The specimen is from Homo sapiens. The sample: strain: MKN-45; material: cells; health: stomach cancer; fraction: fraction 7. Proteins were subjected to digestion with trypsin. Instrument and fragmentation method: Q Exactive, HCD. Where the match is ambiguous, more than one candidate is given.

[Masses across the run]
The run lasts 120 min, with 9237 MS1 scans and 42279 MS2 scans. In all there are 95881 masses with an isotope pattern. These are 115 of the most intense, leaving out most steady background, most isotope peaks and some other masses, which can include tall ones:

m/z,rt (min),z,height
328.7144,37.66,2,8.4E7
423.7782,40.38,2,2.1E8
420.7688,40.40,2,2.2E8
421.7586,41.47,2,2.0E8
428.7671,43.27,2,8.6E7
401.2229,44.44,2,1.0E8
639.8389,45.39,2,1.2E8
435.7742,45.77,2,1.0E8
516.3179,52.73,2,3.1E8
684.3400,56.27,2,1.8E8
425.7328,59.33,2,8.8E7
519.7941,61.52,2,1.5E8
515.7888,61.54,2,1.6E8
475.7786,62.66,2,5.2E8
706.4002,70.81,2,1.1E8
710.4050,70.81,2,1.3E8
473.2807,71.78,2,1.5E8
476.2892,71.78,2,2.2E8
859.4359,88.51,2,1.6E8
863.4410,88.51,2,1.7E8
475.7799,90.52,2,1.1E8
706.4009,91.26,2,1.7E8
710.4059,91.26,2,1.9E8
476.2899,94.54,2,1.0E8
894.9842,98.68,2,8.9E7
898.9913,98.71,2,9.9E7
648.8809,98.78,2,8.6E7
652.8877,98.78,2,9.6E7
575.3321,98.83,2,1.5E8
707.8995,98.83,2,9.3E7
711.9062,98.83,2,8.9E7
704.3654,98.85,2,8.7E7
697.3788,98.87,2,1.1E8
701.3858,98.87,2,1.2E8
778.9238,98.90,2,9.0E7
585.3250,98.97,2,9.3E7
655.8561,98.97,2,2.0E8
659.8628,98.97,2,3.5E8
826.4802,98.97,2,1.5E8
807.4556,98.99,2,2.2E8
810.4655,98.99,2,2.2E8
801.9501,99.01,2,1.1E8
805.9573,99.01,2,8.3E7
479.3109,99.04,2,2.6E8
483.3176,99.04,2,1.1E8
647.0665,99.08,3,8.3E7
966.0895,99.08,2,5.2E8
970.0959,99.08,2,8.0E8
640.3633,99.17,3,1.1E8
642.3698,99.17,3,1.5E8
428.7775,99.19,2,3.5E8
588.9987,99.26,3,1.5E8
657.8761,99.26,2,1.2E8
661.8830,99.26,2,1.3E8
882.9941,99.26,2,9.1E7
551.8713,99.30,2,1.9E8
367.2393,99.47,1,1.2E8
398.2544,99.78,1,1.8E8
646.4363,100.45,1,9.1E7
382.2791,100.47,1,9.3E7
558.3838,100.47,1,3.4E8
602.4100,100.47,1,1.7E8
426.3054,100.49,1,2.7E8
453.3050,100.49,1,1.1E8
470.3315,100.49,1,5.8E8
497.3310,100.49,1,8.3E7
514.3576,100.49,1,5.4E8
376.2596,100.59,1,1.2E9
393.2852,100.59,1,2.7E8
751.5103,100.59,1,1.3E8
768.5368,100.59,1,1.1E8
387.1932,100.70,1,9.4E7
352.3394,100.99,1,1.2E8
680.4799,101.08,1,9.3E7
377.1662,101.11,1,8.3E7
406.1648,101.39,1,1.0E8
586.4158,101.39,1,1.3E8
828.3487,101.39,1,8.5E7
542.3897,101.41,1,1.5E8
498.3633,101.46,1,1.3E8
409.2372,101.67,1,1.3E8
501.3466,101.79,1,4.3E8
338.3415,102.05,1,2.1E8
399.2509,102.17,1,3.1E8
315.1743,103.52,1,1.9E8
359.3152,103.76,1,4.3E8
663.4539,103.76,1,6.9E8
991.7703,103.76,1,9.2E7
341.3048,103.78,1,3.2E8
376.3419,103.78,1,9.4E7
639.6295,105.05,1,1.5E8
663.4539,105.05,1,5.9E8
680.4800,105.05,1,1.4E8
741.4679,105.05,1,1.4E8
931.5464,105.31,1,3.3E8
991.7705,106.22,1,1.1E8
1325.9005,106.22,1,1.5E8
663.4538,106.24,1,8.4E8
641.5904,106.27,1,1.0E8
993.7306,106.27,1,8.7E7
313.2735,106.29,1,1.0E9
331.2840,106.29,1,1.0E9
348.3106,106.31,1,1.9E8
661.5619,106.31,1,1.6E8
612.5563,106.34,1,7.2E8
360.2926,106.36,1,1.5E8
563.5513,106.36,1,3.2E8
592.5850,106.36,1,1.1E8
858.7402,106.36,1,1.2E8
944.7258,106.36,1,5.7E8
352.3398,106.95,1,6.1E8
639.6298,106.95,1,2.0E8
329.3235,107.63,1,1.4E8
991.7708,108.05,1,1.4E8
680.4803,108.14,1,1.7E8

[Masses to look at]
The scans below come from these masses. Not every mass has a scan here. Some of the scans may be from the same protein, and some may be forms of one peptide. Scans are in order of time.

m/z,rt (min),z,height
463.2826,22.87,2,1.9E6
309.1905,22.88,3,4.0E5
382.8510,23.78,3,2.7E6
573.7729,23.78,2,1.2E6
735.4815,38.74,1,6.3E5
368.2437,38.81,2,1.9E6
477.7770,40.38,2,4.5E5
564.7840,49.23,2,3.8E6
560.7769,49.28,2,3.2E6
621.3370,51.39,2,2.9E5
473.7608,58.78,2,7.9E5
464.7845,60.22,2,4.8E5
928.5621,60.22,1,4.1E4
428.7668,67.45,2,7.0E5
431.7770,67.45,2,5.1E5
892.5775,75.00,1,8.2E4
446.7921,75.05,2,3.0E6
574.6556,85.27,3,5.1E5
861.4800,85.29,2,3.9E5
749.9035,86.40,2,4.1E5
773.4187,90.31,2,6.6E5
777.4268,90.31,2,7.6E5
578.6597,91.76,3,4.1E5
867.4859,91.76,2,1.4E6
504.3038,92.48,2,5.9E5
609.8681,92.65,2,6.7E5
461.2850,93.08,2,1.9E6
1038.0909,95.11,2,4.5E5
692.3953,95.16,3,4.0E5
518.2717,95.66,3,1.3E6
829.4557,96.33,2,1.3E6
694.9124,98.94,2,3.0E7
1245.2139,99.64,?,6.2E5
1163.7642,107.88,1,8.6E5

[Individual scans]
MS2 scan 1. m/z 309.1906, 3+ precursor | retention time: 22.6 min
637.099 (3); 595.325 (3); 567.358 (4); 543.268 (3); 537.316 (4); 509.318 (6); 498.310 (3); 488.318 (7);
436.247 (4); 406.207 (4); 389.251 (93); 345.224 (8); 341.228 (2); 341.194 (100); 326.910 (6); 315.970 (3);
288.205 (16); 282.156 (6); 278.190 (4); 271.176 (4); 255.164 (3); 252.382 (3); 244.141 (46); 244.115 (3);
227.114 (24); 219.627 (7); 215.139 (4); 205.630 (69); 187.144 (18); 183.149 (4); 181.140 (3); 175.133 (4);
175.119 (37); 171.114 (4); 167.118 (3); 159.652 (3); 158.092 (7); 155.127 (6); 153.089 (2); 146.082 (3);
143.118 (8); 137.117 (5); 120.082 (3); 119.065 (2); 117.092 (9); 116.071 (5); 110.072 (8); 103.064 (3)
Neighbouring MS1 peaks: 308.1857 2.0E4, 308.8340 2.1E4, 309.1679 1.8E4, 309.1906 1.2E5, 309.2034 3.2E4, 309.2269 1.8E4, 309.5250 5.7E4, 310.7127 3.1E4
Assignments: y1 +R at 175.119, y2 +L at 288.205, y3 +T at 389.251, y4 +V at 488.318, b2 +SR at 244.141, b3 +P at 341.194, b4(2+) +P at 219.627, b5 +V at 537.316, y1-NH3 at 158.092, y2-NH3 at 271.176, y5-H2O at 567.358, b2-NH3 at 227.114, a5 at 509.318, int(TL-CO) at 187.144, int(TL) at 215.139
ID: SRPPVTLR
Confidence: 99%
Other possibilities: none found
Protein: Poly(rC)-binding protein 1 (PCBP1, Q15365) (or a close relative)

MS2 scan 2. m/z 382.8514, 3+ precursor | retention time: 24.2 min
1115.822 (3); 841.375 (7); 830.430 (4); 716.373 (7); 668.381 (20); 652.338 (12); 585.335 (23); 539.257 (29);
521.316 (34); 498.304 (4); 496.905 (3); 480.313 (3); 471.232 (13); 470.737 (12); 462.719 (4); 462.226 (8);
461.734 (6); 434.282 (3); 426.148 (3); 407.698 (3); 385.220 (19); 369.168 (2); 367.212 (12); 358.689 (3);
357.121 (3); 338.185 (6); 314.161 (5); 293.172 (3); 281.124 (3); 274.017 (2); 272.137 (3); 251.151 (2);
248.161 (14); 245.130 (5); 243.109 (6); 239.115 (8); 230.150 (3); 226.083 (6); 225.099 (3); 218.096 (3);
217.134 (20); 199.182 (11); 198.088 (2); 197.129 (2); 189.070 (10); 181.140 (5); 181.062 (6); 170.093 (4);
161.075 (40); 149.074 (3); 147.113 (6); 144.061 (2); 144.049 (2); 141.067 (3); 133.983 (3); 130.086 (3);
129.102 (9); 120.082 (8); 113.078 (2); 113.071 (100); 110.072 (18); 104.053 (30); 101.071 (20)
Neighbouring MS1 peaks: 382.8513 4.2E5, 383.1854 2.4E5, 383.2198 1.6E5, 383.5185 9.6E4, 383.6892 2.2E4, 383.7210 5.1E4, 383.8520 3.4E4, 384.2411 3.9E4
Assignments: y1 +K at 147.113, y2 +T at 248.161, y3 +H at 385.220, y4 +I at 498.304, y5 +S at 585.335, y5(2+) at 293.172, y6 +M at 716.373, y6(2+) at 358.689, y7 +N at 830.430, b2 +GM at 189.070, y1-H2O at 129.102, y1-NH3 at 130.086, y2-H2O at 230.150, y3-H2O at 367.212, y8-H2O(2+) at 470.737, y8-NH3(2+) at 471.232, a2 at 161.075, int(SIH) at 338.185, immonium Q at 101.071, immonium M at 104.053, immonium H at 110.072
ID: GMQNMSIHTK
Confidence: 99%
Other possibilities: none found
Protein: Keratin, type II cytoskeletal 8 (KRT8, P05787) (or a close relative)

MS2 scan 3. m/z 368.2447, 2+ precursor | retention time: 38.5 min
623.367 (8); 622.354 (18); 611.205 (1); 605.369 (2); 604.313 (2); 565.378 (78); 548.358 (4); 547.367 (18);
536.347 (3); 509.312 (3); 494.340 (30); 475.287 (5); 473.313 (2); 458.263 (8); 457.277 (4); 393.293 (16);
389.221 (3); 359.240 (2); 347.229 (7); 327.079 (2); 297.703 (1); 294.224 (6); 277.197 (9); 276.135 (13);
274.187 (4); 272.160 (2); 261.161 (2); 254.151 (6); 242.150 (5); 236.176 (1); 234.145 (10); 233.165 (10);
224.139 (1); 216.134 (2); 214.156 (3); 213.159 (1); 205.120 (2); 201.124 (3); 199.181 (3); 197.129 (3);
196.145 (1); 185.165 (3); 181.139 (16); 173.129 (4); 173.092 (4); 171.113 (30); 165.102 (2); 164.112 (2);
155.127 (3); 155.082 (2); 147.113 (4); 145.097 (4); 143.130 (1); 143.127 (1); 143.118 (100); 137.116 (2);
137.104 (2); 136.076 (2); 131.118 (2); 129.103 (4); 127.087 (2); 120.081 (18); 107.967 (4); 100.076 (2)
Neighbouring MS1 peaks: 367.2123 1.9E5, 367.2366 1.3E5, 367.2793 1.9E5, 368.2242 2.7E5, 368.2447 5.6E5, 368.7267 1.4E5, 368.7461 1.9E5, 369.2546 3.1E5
Assignments: y1 +R[Label:13C(6)] at 181.139, y2 +I at 294.224, y3 +V at 393.293, y4 +T at 494.340, y5 +A at 565.378, b2 +GL at 171.113, b3 +A at 242.150, y1-NH3 at 164.112, y2-NH3 at 277.197, y5-H2O at 547.367, y5-H2O(2+) at 274.187, b3-H2O at 224.139, a2 at 143.118, a3 at 214.156, p-H2O(2+) at 359.240, int(AT-CO) at 145.097, int(AT-H2O) at 155.082, int(AT) at 173.092, int(TV-CO) at 173.129, int(VI-CO) at 185.165, int(TV) at 201.124, int(VI) at 213.159, int(ATV-H2O) at 254.151, int(ATV) at 272.160
ID: GLATVIR[Label:13C(6)]
Confidence: 99%
Other possibilities: none found
Protein: Staphylococcal nuclease domain-containing protein 1 (SND1, Q7KZF4)

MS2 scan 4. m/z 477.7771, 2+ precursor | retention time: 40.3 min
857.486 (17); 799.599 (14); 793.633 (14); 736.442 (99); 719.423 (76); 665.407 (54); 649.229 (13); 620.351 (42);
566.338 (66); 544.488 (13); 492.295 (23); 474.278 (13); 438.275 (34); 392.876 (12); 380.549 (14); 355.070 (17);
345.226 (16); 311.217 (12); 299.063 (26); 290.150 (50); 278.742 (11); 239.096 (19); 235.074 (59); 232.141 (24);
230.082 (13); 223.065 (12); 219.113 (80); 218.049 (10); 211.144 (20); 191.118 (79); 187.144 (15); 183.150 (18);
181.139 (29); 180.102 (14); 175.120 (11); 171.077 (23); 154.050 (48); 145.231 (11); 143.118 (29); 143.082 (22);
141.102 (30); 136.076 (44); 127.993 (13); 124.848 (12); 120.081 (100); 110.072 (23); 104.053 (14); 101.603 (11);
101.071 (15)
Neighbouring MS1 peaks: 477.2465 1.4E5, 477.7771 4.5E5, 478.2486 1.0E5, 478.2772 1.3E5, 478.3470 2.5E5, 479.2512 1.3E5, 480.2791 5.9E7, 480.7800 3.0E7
Assignments: y1 +R[Label:13C(6)] at 181.139, y4 +SAV at 438.275, y5 +Q at 566.338, y6 +V at 665.407, y7 +A at 736.442, b2 +AF at 219.113, b3 +A at 290.150, y7-NH3 at 719.423, a2 at 191.118, immonium Q at 101.071, immonium F at 120.081
ID: AFAVQSAVR[Label:13C(6)]
Confidence: 99%
Other possibilities: none found
Protein: Ribosome biogenesis protein BMS1 homolog (BMS1, Q14692)

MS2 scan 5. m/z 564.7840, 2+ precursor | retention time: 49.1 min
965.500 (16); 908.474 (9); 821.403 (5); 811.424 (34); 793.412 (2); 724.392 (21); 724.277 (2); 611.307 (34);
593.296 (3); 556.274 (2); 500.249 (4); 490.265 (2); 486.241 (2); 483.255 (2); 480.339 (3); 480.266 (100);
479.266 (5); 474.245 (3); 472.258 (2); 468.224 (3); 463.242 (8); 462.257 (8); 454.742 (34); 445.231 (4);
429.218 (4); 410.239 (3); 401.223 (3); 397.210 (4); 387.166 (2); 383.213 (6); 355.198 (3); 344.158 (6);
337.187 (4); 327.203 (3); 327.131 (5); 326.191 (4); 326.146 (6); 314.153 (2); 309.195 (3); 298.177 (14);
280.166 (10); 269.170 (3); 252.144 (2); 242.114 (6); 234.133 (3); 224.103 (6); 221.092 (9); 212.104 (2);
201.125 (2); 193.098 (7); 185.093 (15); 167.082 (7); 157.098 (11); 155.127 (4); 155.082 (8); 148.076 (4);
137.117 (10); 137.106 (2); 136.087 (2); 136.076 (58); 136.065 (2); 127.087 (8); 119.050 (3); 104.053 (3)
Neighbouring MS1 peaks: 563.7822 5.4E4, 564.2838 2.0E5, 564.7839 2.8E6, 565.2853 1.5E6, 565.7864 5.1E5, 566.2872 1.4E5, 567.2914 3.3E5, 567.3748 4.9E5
Assignments: y1 +K[Label:13C(6)15N(2)] at 155.127, y2 +N at 269.170, y3 +G at 326.191, y4 +G at 383.213, y5 +P at 480.266, y6 +M at 611.307, y7 +L at 724.392, y8 +S at 811.424, y9 +P at 908.474, y9(2+) at 454.742, y10 +G at 965.500, y10(2+) at 483.255, b2 +YG at 221.092, y1-H2O at 137.117, y2-NH3 at 252.144, y5-NH3 at 463.242, y8-H2O at 793.412, y8-H2O(2+) at 397.210, y10-H2O(2+) at 474.245, b4-H2O at 387.166, b5-H2O at 500.249, a2 at 193.098, p-NH3(2+) at 556.274, int(GP-CO) at 127.087, int(GP) at 155.082, int(PS-CO) at 157.098, int(PS-H2O) at 167.082, int(PS) at 185.093, int(SL) at 201.125, int(PGG) at 212.104, int(GPS-H2O) at 224.103, int(GPS) at 242.114, int(PSL-H2O) at 280.166, int(PSL) at 298.177, int(PGGN) at 326.146, int(GPSL) at 355.198, int(PSLM) at 429.218, immonium M at 104.053, immonium Y at 136.076
ID: YGPSLMPGGNK[Label:13C(6)15N(2)]
Confidence: 99%
Other possibilities: none found
Protein: 6-phosphogluconate dehydrogenase, decarboxylating (PGD, P52209)

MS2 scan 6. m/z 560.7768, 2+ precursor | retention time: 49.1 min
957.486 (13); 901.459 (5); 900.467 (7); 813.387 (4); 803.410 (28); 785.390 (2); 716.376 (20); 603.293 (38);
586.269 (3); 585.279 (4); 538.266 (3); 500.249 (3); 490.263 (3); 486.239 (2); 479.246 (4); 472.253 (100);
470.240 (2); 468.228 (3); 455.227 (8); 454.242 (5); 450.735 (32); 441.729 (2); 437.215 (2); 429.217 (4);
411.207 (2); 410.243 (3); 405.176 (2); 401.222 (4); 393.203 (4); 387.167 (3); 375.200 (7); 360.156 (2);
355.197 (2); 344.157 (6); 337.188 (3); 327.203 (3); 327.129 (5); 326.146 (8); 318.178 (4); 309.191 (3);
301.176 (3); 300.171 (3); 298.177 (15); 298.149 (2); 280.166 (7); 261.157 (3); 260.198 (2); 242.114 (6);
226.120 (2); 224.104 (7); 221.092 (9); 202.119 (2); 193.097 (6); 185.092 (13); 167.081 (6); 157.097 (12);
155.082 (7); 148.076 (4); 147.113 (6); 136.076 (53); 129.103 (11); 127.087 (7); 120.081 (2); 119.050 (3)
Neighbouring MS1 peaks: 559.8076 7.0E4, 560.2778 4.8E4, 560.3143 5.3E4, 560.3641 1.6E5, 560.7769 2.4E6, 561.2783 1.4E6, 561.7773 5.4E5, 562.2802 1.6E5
Against scan 5, this peptide measures about 8.01 Da lighter. The peaks in common include that scan's b2. Shifted by that mass: scan 5's y1 to 147.113, y2 to 261.157, y3 to 318.178, y4 to 375.200, y5 to 472.253.
Assignments: y1 +K at 147.113, y2 +N at 261.157, y3 +G at 318.178, y4 +G at 375.200, y5 +P at 472.253, y6 +M at 603.293, y7 +L at 716.376, y8 +S at 803.410, y9 +P at 900.467, y9(2+) at 450.735, y10 +G at 957.486, y10(2+) at 479.246, b2 +YG at 221.092, b4 +PS at 405.176, y1-H2O at 129.103, y5-NH3 at 455.227, y6-NH3 at 586.269, y8-H2O(2+) at 393.203, y9-H2O(2+) at 441.729, y10-H2O(2+) at 470.240, b4-H2O at 387.167, b5-H2O at 500.249, a2 at 193.097, int(GP-CO) at 127.087, int(GP) at 155.082, int(PS-CO) at 157.097, int(PS-H2O) at 167.081, int(PS) at 185.092, int(GPS-H2O) at 224.104, int(GPS) at 242.114, int(PSL-H2O) at 280.166, int(PSL) at 298.177, int(PGGN) at 326.146, int(GPSL) at 355.197, int(PSLM) at 429.217, immonium Y at 136.076
ID: YGPSLMPGGNK
Confidence: 99%
Other possibilities: none found
Protein: 6-phosphogluconate dehydrogenase, decarboxylating (PGD, P52209)

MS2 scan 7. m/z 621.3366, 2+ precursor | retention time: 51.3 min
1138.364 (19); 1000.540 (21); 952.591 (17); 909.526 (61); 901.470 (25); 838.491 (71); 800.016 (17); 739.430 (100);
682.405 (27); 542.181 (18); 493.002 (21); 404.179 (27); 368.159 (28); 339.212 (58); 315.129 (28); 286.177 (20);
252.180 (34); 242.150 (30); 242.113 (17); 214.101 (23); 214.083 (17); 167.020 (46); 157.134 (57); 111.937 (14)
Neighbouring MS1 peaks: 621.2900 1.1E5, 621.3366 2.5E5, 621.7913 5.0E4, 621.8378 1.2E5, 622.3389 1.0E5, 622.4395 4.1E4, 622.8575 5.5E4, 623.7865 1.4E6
Assignments: y2 +PK[Label:13C(6)15N(2)] at 252.180, y3 +S at 339.212, y6 +VMI at 682.405, y7 +G at 739.430, y8 +V at 838.491, y9 +A at 909.526, b5 at 404.179, b3-H2O at 214.083, b4-H2O at 315.129
ID: SGSTAVGVMISPK[Label:13C(6)15N(2)]
Confidence: 99%
Other possibilities: none found
Protein: Protein phosphatase 1B (PPM1B, O75688)

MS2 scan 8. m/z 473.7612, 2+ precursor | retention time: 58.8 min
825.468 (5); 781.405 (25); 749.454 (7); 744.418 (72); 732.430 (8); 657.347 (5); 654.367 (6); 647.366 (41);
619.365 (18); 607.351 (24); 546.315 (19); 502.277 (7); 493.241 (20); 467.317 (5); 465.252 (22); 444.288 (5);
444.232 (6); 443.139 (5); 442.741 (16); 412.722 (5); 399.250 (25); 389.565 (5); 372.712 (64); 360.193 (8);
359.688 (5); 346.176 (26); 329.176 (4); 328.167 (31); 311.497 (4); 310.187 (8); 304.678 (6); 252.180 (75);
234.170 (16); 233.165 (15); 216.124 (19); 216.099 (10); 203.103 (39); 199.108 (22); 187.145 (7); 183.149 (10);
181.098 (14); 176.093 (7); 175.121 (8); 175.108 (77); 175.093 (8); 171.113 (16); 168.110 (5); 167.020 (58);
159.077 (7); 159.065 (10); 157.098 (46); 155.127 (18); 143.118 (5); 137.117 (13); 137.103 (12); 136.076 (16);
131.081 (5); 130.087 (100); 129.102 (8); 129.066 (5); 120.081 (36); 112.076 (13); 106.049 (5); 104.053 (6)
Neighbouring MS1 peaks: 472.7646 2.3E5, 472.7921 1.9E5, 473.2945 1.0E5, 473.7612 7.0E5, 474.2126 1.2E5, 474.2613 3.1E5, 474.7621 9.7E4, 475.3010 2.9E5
Assignments: y1 +K[Label:13C(6)15N(2)] at 155.127, y2 +P at 252.180, y3 +F at 399.250, y4 +F at 546.315, y5 +T at 647.366, y6 +P at 744.418, y6(2+) at 372.712, b2 +TT at 203.103, y1-H2O at 137.117, y2-H2O at 234.170, a2 at 175.108, p-NH3(2+) at 465.252, int(TP-CO) at 171.113, int(TP-H2O) at 181.098, int(TP) at 199.108, int(PTF-H2O) at 328.167, int(PTF) at 346.176, immonium F at 120.081
ID: TTPTFFPK[Label:13C(6)15N(2)]
Confidence: 99%
Other possibilities: none found
Protein: Lysosomal alpha-glucosidase (GAA, P10253)

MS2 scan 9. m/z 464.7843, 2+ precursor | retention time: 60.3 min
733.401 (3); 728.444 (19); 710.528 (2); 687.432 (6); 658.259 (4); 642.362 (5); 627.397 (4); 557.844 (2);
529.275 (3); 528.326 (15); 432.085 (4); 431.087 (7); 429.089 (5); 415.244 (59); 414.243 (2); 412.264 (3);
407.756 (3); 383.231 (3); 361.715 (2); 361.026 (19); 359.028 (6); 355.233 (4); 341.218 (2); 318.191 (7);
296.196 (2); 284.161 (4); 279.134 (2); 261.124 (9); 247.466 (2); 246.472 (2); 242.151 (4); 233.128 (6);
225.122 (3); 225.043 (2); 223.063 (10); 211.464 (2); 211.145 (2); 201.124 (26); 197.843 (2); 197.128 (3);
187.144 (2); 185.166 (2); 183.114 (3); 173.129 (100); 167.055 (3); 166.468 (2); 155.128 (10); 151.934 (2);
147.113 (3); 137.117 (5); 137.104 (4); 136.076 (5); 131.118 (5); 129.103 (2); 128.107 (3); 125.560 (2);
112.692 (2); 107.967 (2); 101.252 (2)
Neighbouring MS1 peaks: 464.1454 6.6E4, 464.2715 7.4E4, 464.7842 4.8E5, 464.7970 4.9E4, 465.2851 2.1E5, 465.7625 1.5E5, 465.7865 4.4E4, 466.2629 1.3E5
Assignments: y1 +K[Label:13C(6)15N(2)] at 155.128, y2 +Y at 318.191, y3 +P at 415.244, y4 +I at 528.326, y5 +V at 627.397, y6 +T at 728.444, b2 +SL at 201.124, y1-H2O at 137.117, y7-H2O(2+) at 412.264, b2-H2O at 183.114, b3-H2O at 284.161, b4-H2O at 383.231, a2 at 173.129, int(IP) at 211.145, int(PY-CO) at 233.128, int(PY) at 261.124, immonium Y at 136.076
ID: SLTVIPYK[Label:13C(6)15N(2)]
Confidence: 99%
Other possibilities: none found
Protein: Nucleolar protein 11 (NOL11, Q9H8H0)

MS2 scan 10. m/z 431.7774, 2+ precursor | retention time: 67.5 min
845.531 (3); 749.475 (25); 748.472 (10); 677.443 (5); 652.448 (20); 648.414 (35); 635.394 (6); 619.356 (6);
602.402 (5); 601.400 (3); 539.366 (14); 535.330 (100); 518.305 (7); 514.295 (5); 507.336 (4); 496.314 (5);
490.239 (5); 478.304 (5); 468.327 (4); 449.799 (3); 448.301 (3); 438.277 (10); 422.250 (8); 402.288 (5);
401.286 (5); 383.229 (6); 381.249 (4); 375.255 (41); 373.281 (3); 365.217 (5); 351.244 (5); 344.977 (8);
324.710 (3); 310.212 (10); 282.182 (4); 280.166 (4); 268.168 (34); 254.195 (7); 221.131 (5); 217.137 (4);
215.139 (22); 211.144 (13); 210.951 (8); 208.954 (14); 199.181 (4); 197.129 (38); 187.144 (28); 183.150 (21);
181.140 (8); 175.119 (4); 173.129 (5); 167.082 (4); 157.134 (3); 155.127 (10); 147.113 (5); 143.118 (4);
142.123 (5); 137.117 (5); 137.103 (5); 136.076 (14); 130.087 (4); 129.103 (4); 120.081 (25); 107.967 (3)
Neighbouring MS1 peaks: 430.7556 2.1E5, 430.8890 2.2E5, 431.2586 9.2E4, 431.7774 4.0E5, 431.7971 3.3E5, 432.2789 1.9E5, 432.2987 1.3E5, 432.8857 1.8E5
Assignments: y1 +R[Label:13C(6)] at 181.140, y3 +IG at 351.244, y4 +S at 438.277, y5 +P at 535.330, y5(2+) at 268.168, y6 +L at 648.414, y6(2+) at 324.710, b2 +IT at 215.139, y5-NH3 at 518.305, b2-H2O at 197.129, b3-H2O at 310.212, a2 at 187.144, int(LP-CO) at 183.150, int(LP) at 211.144
ID: ITLPSIGR[Label:13C(6)]
Confidence: 99%
Other possibilities: none found
Protein: SEC23-interacting protein (SEC23IP, Q9Y6Y8)

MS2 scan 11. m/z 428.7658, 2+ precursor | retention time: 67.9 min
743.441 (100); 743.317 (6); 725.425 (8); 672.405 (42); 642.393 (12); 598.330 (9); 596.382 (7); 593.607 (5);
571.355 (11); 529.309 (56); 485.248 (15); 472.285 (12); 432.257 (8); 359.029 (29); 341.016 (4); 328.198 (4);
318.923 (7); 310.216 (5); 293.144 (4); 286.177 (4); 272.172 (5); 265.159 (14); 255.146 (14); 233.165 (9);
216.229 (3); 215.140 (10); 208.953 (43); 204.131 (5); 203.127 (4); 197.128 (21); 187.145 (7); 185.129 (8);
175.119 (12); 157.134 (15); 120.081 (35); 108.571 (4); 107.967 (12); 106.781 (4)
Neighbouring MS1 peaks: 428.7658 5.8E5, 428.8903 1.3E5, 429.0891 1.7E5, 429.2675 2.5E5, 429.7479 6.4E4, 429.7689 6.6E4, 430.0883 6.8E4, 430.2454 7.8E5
Against scan 10, this peptide measures about 6.02 Da lighter. Shared peaks include scan 10's b2. Moved by the same mass, divided by the ion's charge: scan 10's y1 to 175.119, y4 to 432.257, y5 to 529.309, y5(2+) to 265.159, y6 to 642.393.
Assignments: y1 +R at 175.119, y4 +SIG at 432.257, y5 +P at 529.309, y5(2+) at 265.159, y6 +L at 642.393, y7 +T at 743.441, b2 +IT at 215.140, y3-NH3 at 328.198, y7-H2O at 725.425, b2-H2O at 197.128, b3-H2O at 310.216, a2 at 187.145
ID: ITLPSIGR
Confidence: 99%
Other possibilities: none found
Protein: SEC23-interacting protein (SEC23IP, Q9Y6Y8)

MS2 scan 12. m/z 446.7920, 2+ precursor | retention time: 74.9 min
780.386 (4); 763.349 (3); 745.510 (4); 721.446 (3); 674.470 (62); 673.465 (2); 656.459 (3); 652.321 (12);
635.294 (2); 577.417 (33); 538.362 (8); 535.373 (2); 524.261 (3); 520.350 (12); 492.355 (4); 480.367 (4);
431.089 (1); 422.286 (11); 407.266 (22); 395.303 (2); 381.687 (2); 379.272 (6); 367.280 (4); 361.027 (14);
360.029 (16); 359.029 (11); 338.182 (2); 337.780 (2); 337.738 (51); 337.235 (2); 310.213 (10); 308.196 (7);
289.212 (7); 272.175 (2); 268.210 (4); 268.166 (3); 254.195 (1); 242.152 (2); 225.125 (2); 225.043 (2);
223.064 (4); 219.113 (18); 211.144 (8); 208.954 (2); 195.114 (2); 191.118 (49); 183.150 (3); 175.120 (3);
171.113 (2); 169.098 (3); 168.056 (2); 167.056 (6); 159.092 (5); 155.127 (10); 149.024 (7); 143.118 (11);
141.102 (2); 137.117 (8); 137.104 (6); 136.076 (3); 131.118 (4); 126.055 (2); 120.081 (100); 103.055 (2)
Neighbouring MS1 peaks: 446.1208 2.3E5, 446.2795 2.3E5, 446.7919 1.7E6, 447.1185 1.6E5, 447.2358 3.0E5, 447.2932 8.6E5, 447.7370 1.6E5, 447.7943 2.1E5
Assignments: y1 +K[Label:13C(6)15N(2)] at 155.127, y2 +I at 268.210, y3 +V at 367.280, y4 +L at 480.367, y5 +P at 577.417, y5(2+) at 289.212, y6 +P at 674.470, y6(2+) at 337.738, y7 +A at 745.510, b2 +FA at 219.113, y1-H2O at 137.117, a2 at 191.118, int(AP-CO) at 141.102, int(AP) at 169.098, int(PL-CO) at 183.150, int(PP) at 195.114, int(PL) at 211.144, int(PPL) at 308.196, int(PLV) at 310.213, int(PPLV) at 407.266, int(PPLVI) at 520.350, immonium F at 120.081
ID: FAPPLVIK[Label:13C(6)15N(2)]
Confidence: 99%
Other possibilities: none found
Protein: Ornithine aminotransferase, mitochondrial (OAT, P04181)

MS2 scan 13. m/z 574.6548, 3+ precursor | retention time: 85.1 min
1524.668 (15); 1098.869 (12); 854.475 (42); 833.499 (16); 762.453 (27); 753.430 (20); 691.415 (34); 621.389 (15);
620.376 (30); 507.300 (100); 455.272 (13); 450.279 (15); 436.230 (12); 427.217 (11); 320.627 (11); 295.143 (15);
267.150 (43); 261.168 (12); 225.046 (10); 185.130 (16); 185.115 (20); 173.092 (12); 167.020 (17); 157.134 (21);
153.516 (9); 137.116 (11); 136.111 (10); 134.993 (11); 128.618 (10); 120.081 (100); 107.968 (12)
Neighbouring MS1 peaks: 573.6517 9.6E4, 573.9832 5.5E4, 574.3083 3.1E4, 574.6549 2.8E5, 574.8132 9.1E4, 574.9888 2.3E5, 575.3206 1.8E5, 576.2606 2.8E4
Assignments: y4 at 450.279, y5 +G at 507.300, y7 +AI at 691.415, y8 +A at 762.453, y9 +A at 833.499, b2 +IA at 185.130, y2-NH3 at 261.168, a2 at 157.134
ID: IATTTASAATAAAIGATPR[Label:13C(6)]
Confidence: 90%
Other possibilities: none found
Protein: Nuclear mitotic apparatus protein 1 (NUMA1, Q14980)

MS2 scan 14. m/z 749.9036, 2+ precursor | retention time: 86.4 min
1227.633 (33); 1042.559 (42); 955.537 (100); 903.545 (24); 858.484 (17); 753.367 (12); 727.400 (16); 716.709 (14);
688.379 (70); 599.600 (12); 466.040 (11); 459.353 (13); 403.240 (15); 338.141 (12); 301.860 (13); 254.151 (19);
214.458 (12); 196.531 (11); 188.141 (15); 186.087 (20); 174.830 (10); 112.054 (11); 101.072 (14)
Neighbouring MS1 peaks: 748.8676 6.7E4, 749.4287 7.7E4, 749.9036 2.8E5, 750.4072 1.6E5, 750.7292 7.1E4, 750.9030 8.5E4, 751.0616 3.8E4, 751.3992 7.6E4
Assignments: y3 +TFK[Label:13C(6)15N(2)] at 403.240, y6 +PST at 688.379, y8 +GL at 858.484, y9 +P at 955.537, y10 +S at 1042.559, y12 +GQ at 1227.633, b3-H2O at 254.151, int(GQ) at 186.087, immonium Q at 101.072
ID: ASIGQSPGLPSTTFK[Label:13C(6)15N(2)]
Confidence: 90%
Other possibilities: none found
Protein: Regulation of nuclear pre-mRNA domain-containing protein 2 (RPRD2, Q5VT52)

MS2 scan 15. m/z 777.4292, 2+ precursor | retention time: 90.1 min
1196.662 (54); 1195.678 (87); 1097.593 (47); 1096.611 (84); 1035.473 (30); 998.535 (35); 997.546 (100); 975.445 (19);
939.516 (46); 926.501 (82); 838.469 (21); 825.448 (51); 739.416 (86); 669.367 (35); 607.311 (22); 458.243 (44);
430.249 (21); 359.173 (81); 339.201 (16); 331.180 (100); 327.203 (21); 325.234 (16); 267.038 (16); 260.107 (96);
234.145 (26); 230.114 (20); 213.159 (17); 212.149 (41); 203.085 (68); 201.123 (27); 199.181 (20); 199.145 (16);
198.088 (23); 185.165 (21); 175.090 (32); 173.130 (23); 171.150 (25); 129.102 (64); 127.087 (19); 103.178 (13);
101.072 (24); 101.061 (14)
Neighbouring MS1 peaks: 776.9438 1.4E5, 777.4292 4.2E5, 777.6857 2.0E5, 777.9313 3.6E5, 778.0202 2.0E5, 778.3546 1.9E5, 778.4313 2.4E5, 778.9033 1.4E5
Assignments: y2 +GK[Label:13C(6)15N(2)] at 212.149, y3 +I at 325.234, y6 +NTE at 669.367, y8 +GV at 825.448, y9 +T at 926.501, y10 +A at 997.546, y11 +V at 1096.611, y12 +V at 1195.678, b2 +AM at 203.085, b3 +G at 260.107, b4 +V at 359.173, b5 +V at 458.243, a2 at 175.090, a4 at 331.180, a5 at 430.249, int(VV-CO) at 171.150, int(VV) at 199.145, int(ATG) at 230.114
ID: AMGVVVATGVNTEIGK[Label:13C(6)15N(2)]
Confidence: 99%
Other possibilities: none found
Protein: Sarcoplasmic/endoplasmic reticulum calcium ATPase 2 (ATP2A2, P16615)

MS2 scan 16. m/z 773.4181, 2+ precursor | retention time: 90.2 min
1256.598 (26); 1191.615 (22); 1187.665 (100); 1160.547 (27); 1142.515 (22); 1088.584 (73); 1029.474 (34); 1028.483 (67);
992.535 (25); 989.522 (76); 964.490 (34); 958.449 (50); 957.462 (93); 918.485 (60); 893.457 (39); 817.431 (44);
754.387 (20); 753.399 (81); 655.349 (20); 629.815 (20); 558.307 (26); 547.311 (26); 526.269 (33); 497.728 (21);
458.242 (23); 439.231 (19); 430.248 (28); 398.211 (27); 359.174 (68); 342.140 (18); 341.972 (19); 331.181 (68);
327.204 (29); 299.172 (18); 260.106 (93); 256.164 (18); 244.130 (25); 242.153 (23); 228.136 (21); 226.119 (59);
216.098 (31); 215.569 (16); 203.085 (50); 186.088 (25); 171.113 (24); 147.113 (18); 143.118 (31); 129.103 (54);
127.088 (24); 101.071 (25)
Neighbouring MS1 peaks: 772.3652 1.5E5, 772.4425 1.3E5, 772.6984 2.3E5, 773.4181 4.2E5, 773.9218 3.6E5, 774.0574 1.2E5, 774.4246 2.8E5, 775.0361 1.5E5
Relative to scan 15, this peptide measures about 8.02 Da lighter. Recurring here: that scan's b2, b3, b4 and b5. Shifted by that mass: scan 15's y8 to 817.431, y9 to 918.485, y10 to 989.522, y11 to 1088.584, y12 to 1187.665.
Assignments: y1 +K at 147.113, y5 at 547.311, y8 +GVN at 817.431, y9 +T at 918.485, y10 +A at 989.522, y11 +V at 1088.584, y12 +V at 1187.665, b2 +AM at 203.085, b3 +G at 260.106, b4 +V at 359.174, b5 +V at 458.242, y1-H2O at 129.103, a4 at 331.181, a5 at 430.248, int(GVV) at 256.164
ID: AMGVVVATGVNTEIGK
Confidence: 99%
Other possibilities: none found
Protein: Sarcoplasmic/endoplasmic reticulum calcium ATPase 2 (ATP2A2, P16615)

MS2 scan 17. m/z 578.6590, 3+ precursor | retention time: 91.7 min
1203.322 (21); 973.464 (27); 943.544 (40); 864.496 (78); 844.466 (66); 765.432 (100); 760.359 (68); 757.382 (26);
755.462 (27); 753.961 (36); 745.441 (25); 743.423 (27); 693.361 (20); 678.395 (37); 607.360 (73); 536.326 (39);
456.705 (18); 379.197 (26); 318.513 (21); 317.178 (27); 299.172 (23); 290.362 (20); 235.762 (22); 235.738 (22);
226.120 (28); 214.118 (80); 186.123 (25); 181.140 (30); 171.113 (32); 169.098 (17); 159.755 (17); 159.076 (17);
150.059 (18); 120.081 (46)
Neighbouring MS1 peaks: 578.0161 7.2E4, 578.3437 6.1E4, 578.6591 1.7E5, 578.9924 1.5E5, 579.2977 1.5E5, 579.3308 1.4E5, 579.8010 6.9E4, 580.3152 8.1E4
Assignments: y1 +R[Label:13C(6)] at 181.140, y5 at 536.326, y6 +A at 607.360, y7 +A at 678.395, y8 +S at 765.432, y9 +V at 864.496, b2 +VA at 171.113, b8 at 757.382, int(NAI) at 299.172
ID: VASVSQNAIVSAAGNIAR[Label:13C(6)]
Confidence: 90%
Other possibilities: none found
Protein: Nuclear pore complex protein Nup155 (NUP155, O75694)

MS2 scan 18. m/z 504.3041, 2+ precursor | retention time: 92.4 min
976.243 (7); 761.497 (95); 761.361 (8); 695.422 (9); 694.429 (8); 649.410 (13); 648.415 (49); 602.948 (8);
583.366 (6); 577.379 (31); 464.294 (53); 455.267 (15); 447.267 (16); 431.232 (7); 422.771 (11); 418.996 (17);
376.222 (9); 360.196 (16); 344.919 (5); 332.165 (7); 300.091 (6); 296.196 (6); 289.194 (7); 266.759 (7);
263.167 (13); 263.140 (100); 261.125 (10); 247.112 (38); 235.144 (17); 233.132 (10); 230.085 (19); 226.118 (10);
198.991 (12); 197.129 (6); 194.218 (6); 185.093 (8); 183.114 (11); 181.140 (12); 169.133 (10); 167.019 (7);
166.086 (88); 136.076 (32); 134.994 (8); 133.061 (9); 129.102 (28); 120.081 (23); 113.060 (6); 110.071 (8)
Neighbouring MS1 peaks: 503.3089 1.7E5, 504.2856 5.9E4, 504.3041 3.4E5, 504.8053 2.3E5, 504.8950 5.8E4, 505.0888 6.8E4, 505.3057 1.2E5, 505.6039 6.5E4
Assignments: y1 +R[Label:13C(6)] at 181.140, y4 +PSV at 464.294, y5 +L at 577.379, y5(2+) at 289.194, y6 +A at 648.415, y7 +L at 761.497, b2 +VM[Oxidation] at 247.112, b3 +L at 360.196, b4 +A at 431.232, y4-NH3 at 447.267, b2-CH4SO at 183.114, b3-CH4SO at 296.196, int(M[Oxidation]LA) at 332.165
ID: VM[Oxidation]LALPSVR[Label:13C(6)]
Confidence: 99%
Other possibilities: none found
Protein: Protein phosphatase 1 regulatory subunit 7 (PPP1R7, Q15435)

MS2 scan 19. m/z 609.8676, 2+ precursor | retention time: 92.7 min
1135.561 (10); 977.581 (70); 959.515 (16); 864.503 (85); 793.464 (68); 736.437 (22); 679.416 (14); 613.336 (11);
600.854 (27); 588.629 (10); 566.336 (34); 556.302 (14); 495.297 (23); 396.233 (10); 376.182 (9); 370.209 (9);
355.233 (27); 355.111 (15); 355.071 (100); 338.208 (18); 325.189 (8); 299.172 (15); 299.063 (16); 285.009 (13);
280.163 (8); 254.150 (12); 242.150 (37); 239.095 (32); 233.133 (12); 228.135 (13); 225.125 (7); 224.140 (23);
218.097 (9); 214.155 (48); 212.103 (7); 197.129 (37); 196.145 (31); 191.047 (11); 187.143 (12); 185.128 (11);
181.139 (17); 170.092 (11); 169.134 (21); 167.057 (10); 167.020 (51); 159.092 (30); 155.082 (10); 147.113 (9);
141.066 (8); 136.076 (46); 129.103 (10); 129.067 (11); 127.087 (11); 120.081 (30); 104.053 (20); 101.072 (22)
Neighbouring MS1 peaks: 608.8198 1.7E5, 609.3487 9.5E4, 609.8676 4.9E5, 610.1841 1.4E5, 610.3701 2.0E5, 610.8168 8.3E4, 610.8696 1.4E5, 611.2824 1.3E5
Assignments: y1 +R[Label:13C(6)] at 181.139, y5 at 495.297, y6 +A at 566.336, y7 +I at 679.416, y8 +G at 736.437, y9 +G at 793.464, y10 +A at 864.503, y11 +L at 977.581, b2 +QL at 242.150, b3 +L at 355.233, b2-H2O at 224.140, b2-NH3 at 225.125, b3-NH3 at 338.208, a1 at 101.072, a2 at 214.155, p-H2O(2+) at 600.854, int(AG) at 129.067, int(LA) at 185.128, int(GGI) at 228.135, int(LAGG) at 299.172
ID: QLLAGGIAGAVSR[Label:13C(6)]
Confidence: 99%
Other possibilities: none found
Protein: Mitochondrial adenyl nucleotide antiporter SLC25A24 (SLC25A24, Q6NUK1)

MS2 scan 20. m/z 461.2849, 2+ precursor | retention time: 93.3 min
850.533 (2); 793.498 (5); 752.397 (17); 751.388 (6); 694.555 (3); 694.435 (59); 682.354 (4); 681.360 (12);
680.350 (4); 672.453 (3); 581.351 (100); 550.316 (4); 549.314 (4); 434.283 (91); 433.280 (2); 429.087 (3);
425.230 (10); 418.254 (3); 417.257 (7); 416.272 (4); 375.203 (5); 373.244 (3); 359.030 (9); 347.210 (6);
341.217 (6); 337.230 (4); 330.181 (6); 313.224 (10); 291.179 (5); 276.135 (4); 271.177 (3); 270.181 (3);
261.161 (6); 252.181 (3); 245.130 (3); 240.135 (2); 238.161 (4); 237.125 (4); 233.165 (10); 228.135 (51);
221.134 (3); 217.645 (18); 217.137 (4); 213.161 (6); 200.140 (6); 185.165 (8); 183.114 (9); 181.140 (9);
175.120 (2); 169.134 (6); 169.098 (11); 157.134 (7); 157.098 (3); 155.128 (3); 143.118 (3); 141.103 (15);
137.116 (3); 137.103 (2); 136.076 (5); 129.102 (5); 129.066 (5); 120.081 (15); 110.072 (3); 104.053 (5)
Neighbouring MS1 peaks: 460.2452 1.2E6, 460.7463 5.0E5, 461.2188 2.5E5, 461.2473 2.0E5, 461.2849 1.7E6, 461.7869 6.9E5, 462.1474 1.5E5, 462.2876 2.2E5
Assignments: y1 +R at 175.120, y5 at 581.351, y5(2+) at 291.179, y6 +L at 694.435, b2 +VQ at 228.135, b3 +L at 341.217, a2 at 200.140, a3 at 313.224, int(VLG) at 270.181, immonium H at 110.072
ID: VQLHVLGR
Confidence: 55%
Other possibilities: another sequence or form (45%)
Protein: Semaphorin-3F (SEMA3F, Q13275), if the peptide is right

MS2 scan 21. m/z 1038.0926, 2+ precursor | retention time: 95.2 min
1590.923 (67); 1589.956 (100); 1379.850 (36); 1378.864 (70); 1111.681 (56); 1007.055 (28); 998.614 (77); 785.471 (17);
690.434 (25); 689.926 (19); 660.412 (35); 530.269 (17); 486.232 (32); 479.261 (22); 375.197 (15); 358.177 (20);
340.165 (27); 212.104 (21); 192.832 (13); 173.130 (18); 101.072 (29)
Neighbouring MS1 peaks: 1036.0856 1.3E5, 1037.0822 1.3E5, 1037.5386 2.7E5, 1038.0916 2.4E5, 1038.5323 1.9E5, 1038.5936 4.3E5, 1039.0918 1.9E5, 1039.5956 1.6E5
Assignments: y6 at 660.412, y9 +PIQ at 998.614, y10 +L at 1111.681, y13 +PGI at 1378.864, y13(2+) at 689.926, y15 +PN at 1589.956, b4 at 358.177, b5 +Q at 486.232, b4-H2O at 340.165, a2 at 101.072, int(PN) at 212.104, int(PNPGI) at 479.261, y13(2+) M+1 at 690.434
ID: AGQTQPNPGILPIQPALTPR[Label:13C(6)]
Confidence: 90%
Other possibilities: none found
Protein: AP2-associated protein kinase 1 (AAK1, Q2M2I8)

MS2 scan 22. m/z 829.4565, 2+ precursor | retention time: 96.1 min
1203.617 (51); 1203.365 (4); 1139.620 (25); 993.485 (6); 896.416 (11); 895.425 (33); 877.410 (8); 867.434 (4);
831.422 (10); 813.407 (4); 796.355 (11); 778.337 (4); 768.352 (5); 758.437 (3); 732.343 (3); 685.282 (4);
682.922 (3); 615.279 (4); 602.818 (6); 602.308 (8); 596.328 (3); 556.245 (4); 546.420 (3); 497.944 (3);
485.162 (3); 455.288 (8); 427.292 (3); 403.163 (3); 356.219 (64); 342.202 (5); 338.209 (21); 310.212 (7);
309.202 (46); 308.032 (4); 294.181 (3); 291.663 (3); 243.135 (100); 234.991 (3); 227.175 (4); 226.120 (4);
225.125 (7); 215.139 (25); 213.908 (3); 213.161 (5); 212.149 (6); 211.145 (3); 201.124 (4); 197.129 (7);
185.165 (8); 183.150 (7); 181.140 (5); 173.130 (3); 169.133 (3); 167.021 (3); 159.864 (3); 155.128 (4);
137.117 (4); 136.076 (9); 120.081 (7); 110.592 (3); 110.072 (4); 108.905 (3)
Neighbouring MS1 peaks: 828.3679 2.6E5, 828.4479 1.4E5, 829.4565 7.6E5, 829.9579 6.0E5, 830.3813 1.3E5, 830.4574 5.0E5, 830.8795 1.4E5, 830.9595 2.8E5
Assignments: y1 +K[Label:13C(6)15N(2)] at 155.128, y2 +G at 212.149, y3 +P at 309.202, y9 at 993.485, y11 +PL at 1203.617, y11(2+) at 602.308, b2 +EL at 243.135, b3 +L at 356.219, b4 +V at 455.288, y1-H2O at 137.117, y11-CH4SO at 1139.620, b2-H2O at 225.125, b3-H2O at 338.209, a2 at 215.139, a4 at 427.292, int(VP-CO) at 169.133, int(PL-CO) at 183.150, int(LV-CO) at 185.165, int(VP) at 197.129, int(PL) at 211.145, int(LV) at 213.161, int(LL) at 227.175, int(LVP) at 310.212, immonium Y at 136.076
ID: ELLVPLTSSM[Oxidation]YVPGK[Label:13C(6)15N(2)]
Confidence: 99%
Other possibilities: none found
Protein: Prefoldin subunit 5 (PFDN5, Q99471)

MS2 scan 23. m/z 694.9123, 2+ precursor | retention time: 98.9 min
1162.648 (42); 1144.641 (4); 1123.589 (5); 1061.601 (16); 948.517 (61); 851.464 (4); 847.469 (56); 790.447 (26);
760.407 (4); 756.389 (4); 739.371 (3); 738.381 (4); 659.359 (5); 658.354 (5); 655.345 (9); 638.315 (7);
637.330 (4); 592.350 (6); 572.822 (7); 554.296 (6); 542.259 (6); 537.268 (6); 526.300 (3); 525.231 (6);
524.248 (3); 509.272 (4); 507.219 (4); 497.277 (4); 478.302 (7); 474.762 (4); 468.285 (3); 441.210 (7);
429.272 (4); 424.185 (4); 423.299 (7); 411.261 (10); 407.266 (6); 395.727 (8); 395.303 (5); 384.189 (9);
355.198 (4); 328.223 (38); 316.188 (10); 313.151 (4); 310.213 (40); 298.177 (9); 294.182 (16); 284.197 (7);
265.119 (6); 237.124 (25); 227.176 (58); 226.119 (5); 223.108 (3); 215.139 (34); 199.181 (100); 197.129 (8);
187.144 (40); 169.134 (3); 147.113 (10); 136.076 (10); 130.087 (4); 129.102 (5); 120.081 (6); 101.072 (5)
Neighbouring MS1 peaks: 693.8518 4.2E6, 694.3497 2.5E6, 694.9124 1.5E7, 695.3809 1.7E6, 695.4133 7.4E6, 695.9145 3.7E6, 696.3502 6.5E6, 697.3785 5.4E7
Assignments: y1 +K at 147.113, y2 +F at 294.182, y3 +I at 407.266, y4 +A at 478.302, y5 +N at 592.350, y7 +PT at 790.447, y7(2+) at 395.727, y8 +G at 847.469, y9 +T at 948.517, y9(2+) at 474.762, y10 +L at 1061.601, y11 +T at 1162.648, b2 +II at 227.176, b3 +T at 328.223, y1-H2O at 129.102, y1-NH3 at 130.087, y11-H2O at 1144.641, y11-H2O(2+) at 572.822, b3-H2O at 310.213, b4-H2O at 423.299, a2 at 199.181, int(IT-CO) at 187.144, int(IT-H2O) at 197.129, int(IT) at 215.139, int(TLT-H2O) at 298.177, int(PTN) at 313.151, int(TLT) at 316.188, int(PTNA) at 384.189, int(ITLT) at 429.272, immonium F at 120.081
ID: IITLTGPTNAIFK
Confidence: 99%
Other possibilities: none found
Protein: Poly(rC)-binding protein 1 (PCBP1, Q15365)

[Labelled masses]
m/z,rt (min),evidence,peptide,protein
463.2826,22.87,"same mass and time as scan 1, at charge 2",SRPPVTLR,PCBP1 (or a close relative)
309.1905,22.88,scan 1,SRPPVTLR,PCBP1 (or a close relative)
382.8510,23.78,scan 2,GMQNMSIHTK,KRT8 (or a close relative)
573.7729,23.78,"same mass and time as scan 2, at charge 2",GMQNMSIHTK,KRT8 (or a close relative)
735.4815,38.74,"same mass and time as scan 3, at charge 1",GLATVIR[Label:13C(6)],SND1
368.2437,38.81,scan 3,GLATVIR[Label:13C(6)],SND1
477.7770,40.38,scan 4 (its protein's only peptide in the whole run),AFAVQSAVR[Label:13C(6)],BMS1 (rests on one peptide)
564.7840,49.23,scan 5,YGPSLMPGGNK[Label:13C(6)15N(2)],PGD
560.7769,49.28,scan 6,YGPSLMPGGNK,PGD
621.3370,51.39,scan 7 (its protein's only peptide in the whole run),SGSTAVGVMISPK[Label:13C(6)15N(2)],PPM1B (rests on one peptide)
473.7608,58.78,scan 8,TTPTFFPK[Label:13C(6)15N(2)],GAA
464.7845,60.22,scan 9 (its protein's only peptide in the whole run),SLTVIPYK[Label:13C(6)15N(2)],NOL11 (rests on one peptide)
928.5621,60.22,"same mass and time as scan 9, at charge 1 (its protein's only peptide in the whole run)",SLTVIPYK[Label:13C(6)15N(2)],NOL11 (rests on one peptide)
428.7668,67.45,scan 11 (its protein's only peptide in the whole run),ITLPSIGR,SEC23IP (rests on one peptide)
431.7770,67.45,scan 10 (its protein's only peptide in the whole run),ITLPSIGR[Label:13C(6)],SEC23IP (rests on one peptide)
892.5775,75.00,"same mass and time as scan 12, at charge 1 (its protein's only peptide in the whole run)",FAPPLVIK[Label:13C(6)15N(2)],OAT (rests on one peptide)
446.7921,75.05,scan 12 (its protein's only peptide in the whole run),FAPPLVIK[Label:13C(6)15N(2)],OAT (rests on one peptide)
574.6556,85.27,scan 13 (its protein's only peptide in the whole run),IATTTASAATAAAIGATPR[Label:13C(6)],NUMA1 (rests on one peptide)
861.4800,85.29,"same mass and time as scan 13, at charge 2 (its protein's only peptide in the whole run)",IATTTASAATAAAIGATPR[Label:13C(6)],NUMA1 (rests on one peptide)
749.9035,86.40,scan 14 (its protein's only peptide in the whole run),ASIGQSPGLPSTTFK[Label:13C(6)15N(2)],RPRD2 (rests on one peptide)
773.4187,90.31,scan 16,AMGVVVATGVNTEIGK,ATP2A2
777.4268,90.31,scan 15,AMGVVVATGVNTEIGK[Label:13C(6)15N(2)],ATP2A2
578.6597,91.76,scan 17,VASVSQNAIVSAAGNIAR[Label:13C(6)],NUP155
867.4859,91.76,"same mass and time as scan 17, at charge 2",VASVSQNAIVSAAGNIAR[Label:13C(6)],NUP155
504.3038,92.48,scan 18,VM[Oxidation]LALPSVR[Label:13C(6)],PPP1R7
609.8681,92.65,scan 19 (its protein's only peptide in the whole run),QLLAGGIAGAVSR[Label:13C(6)],SLC25A24 (rests on one peptide)
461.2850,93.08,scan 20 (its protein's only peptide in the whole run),VQLHVLGR (uncertain),"SEMA3F, if the peptide is right (rests on one peptide)"
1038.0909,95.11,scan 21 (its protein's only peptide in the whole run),AGQTQPNPGILPIQPALTPR[Label:13C(6)],AAK1 (rests on one peptide)
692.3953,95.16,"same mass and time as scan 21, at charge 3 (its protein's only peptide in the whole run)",AGQTQPNPGILPIQPALTPR[Label:13C(6)],AAK1 (rests on one peptide)
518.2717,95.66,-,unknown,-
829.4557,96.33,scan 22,ELLVPLTSSM[Oxidation]YVPGK[Label:13C(6)15N(2)],PFDN5
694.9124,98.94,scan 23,IITLTGPTNAIFK,PCBP1
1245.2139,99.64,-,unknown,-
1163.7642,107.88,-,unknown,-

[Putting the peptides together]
- Scans 1 and 23: 2 peptides of Poly(rC)-binding protein 1 (PCBP1, Q15365). These scans cover residues 58-70 and 94-101 of its 356 residues. 1 of the peptides could also come from a close relative.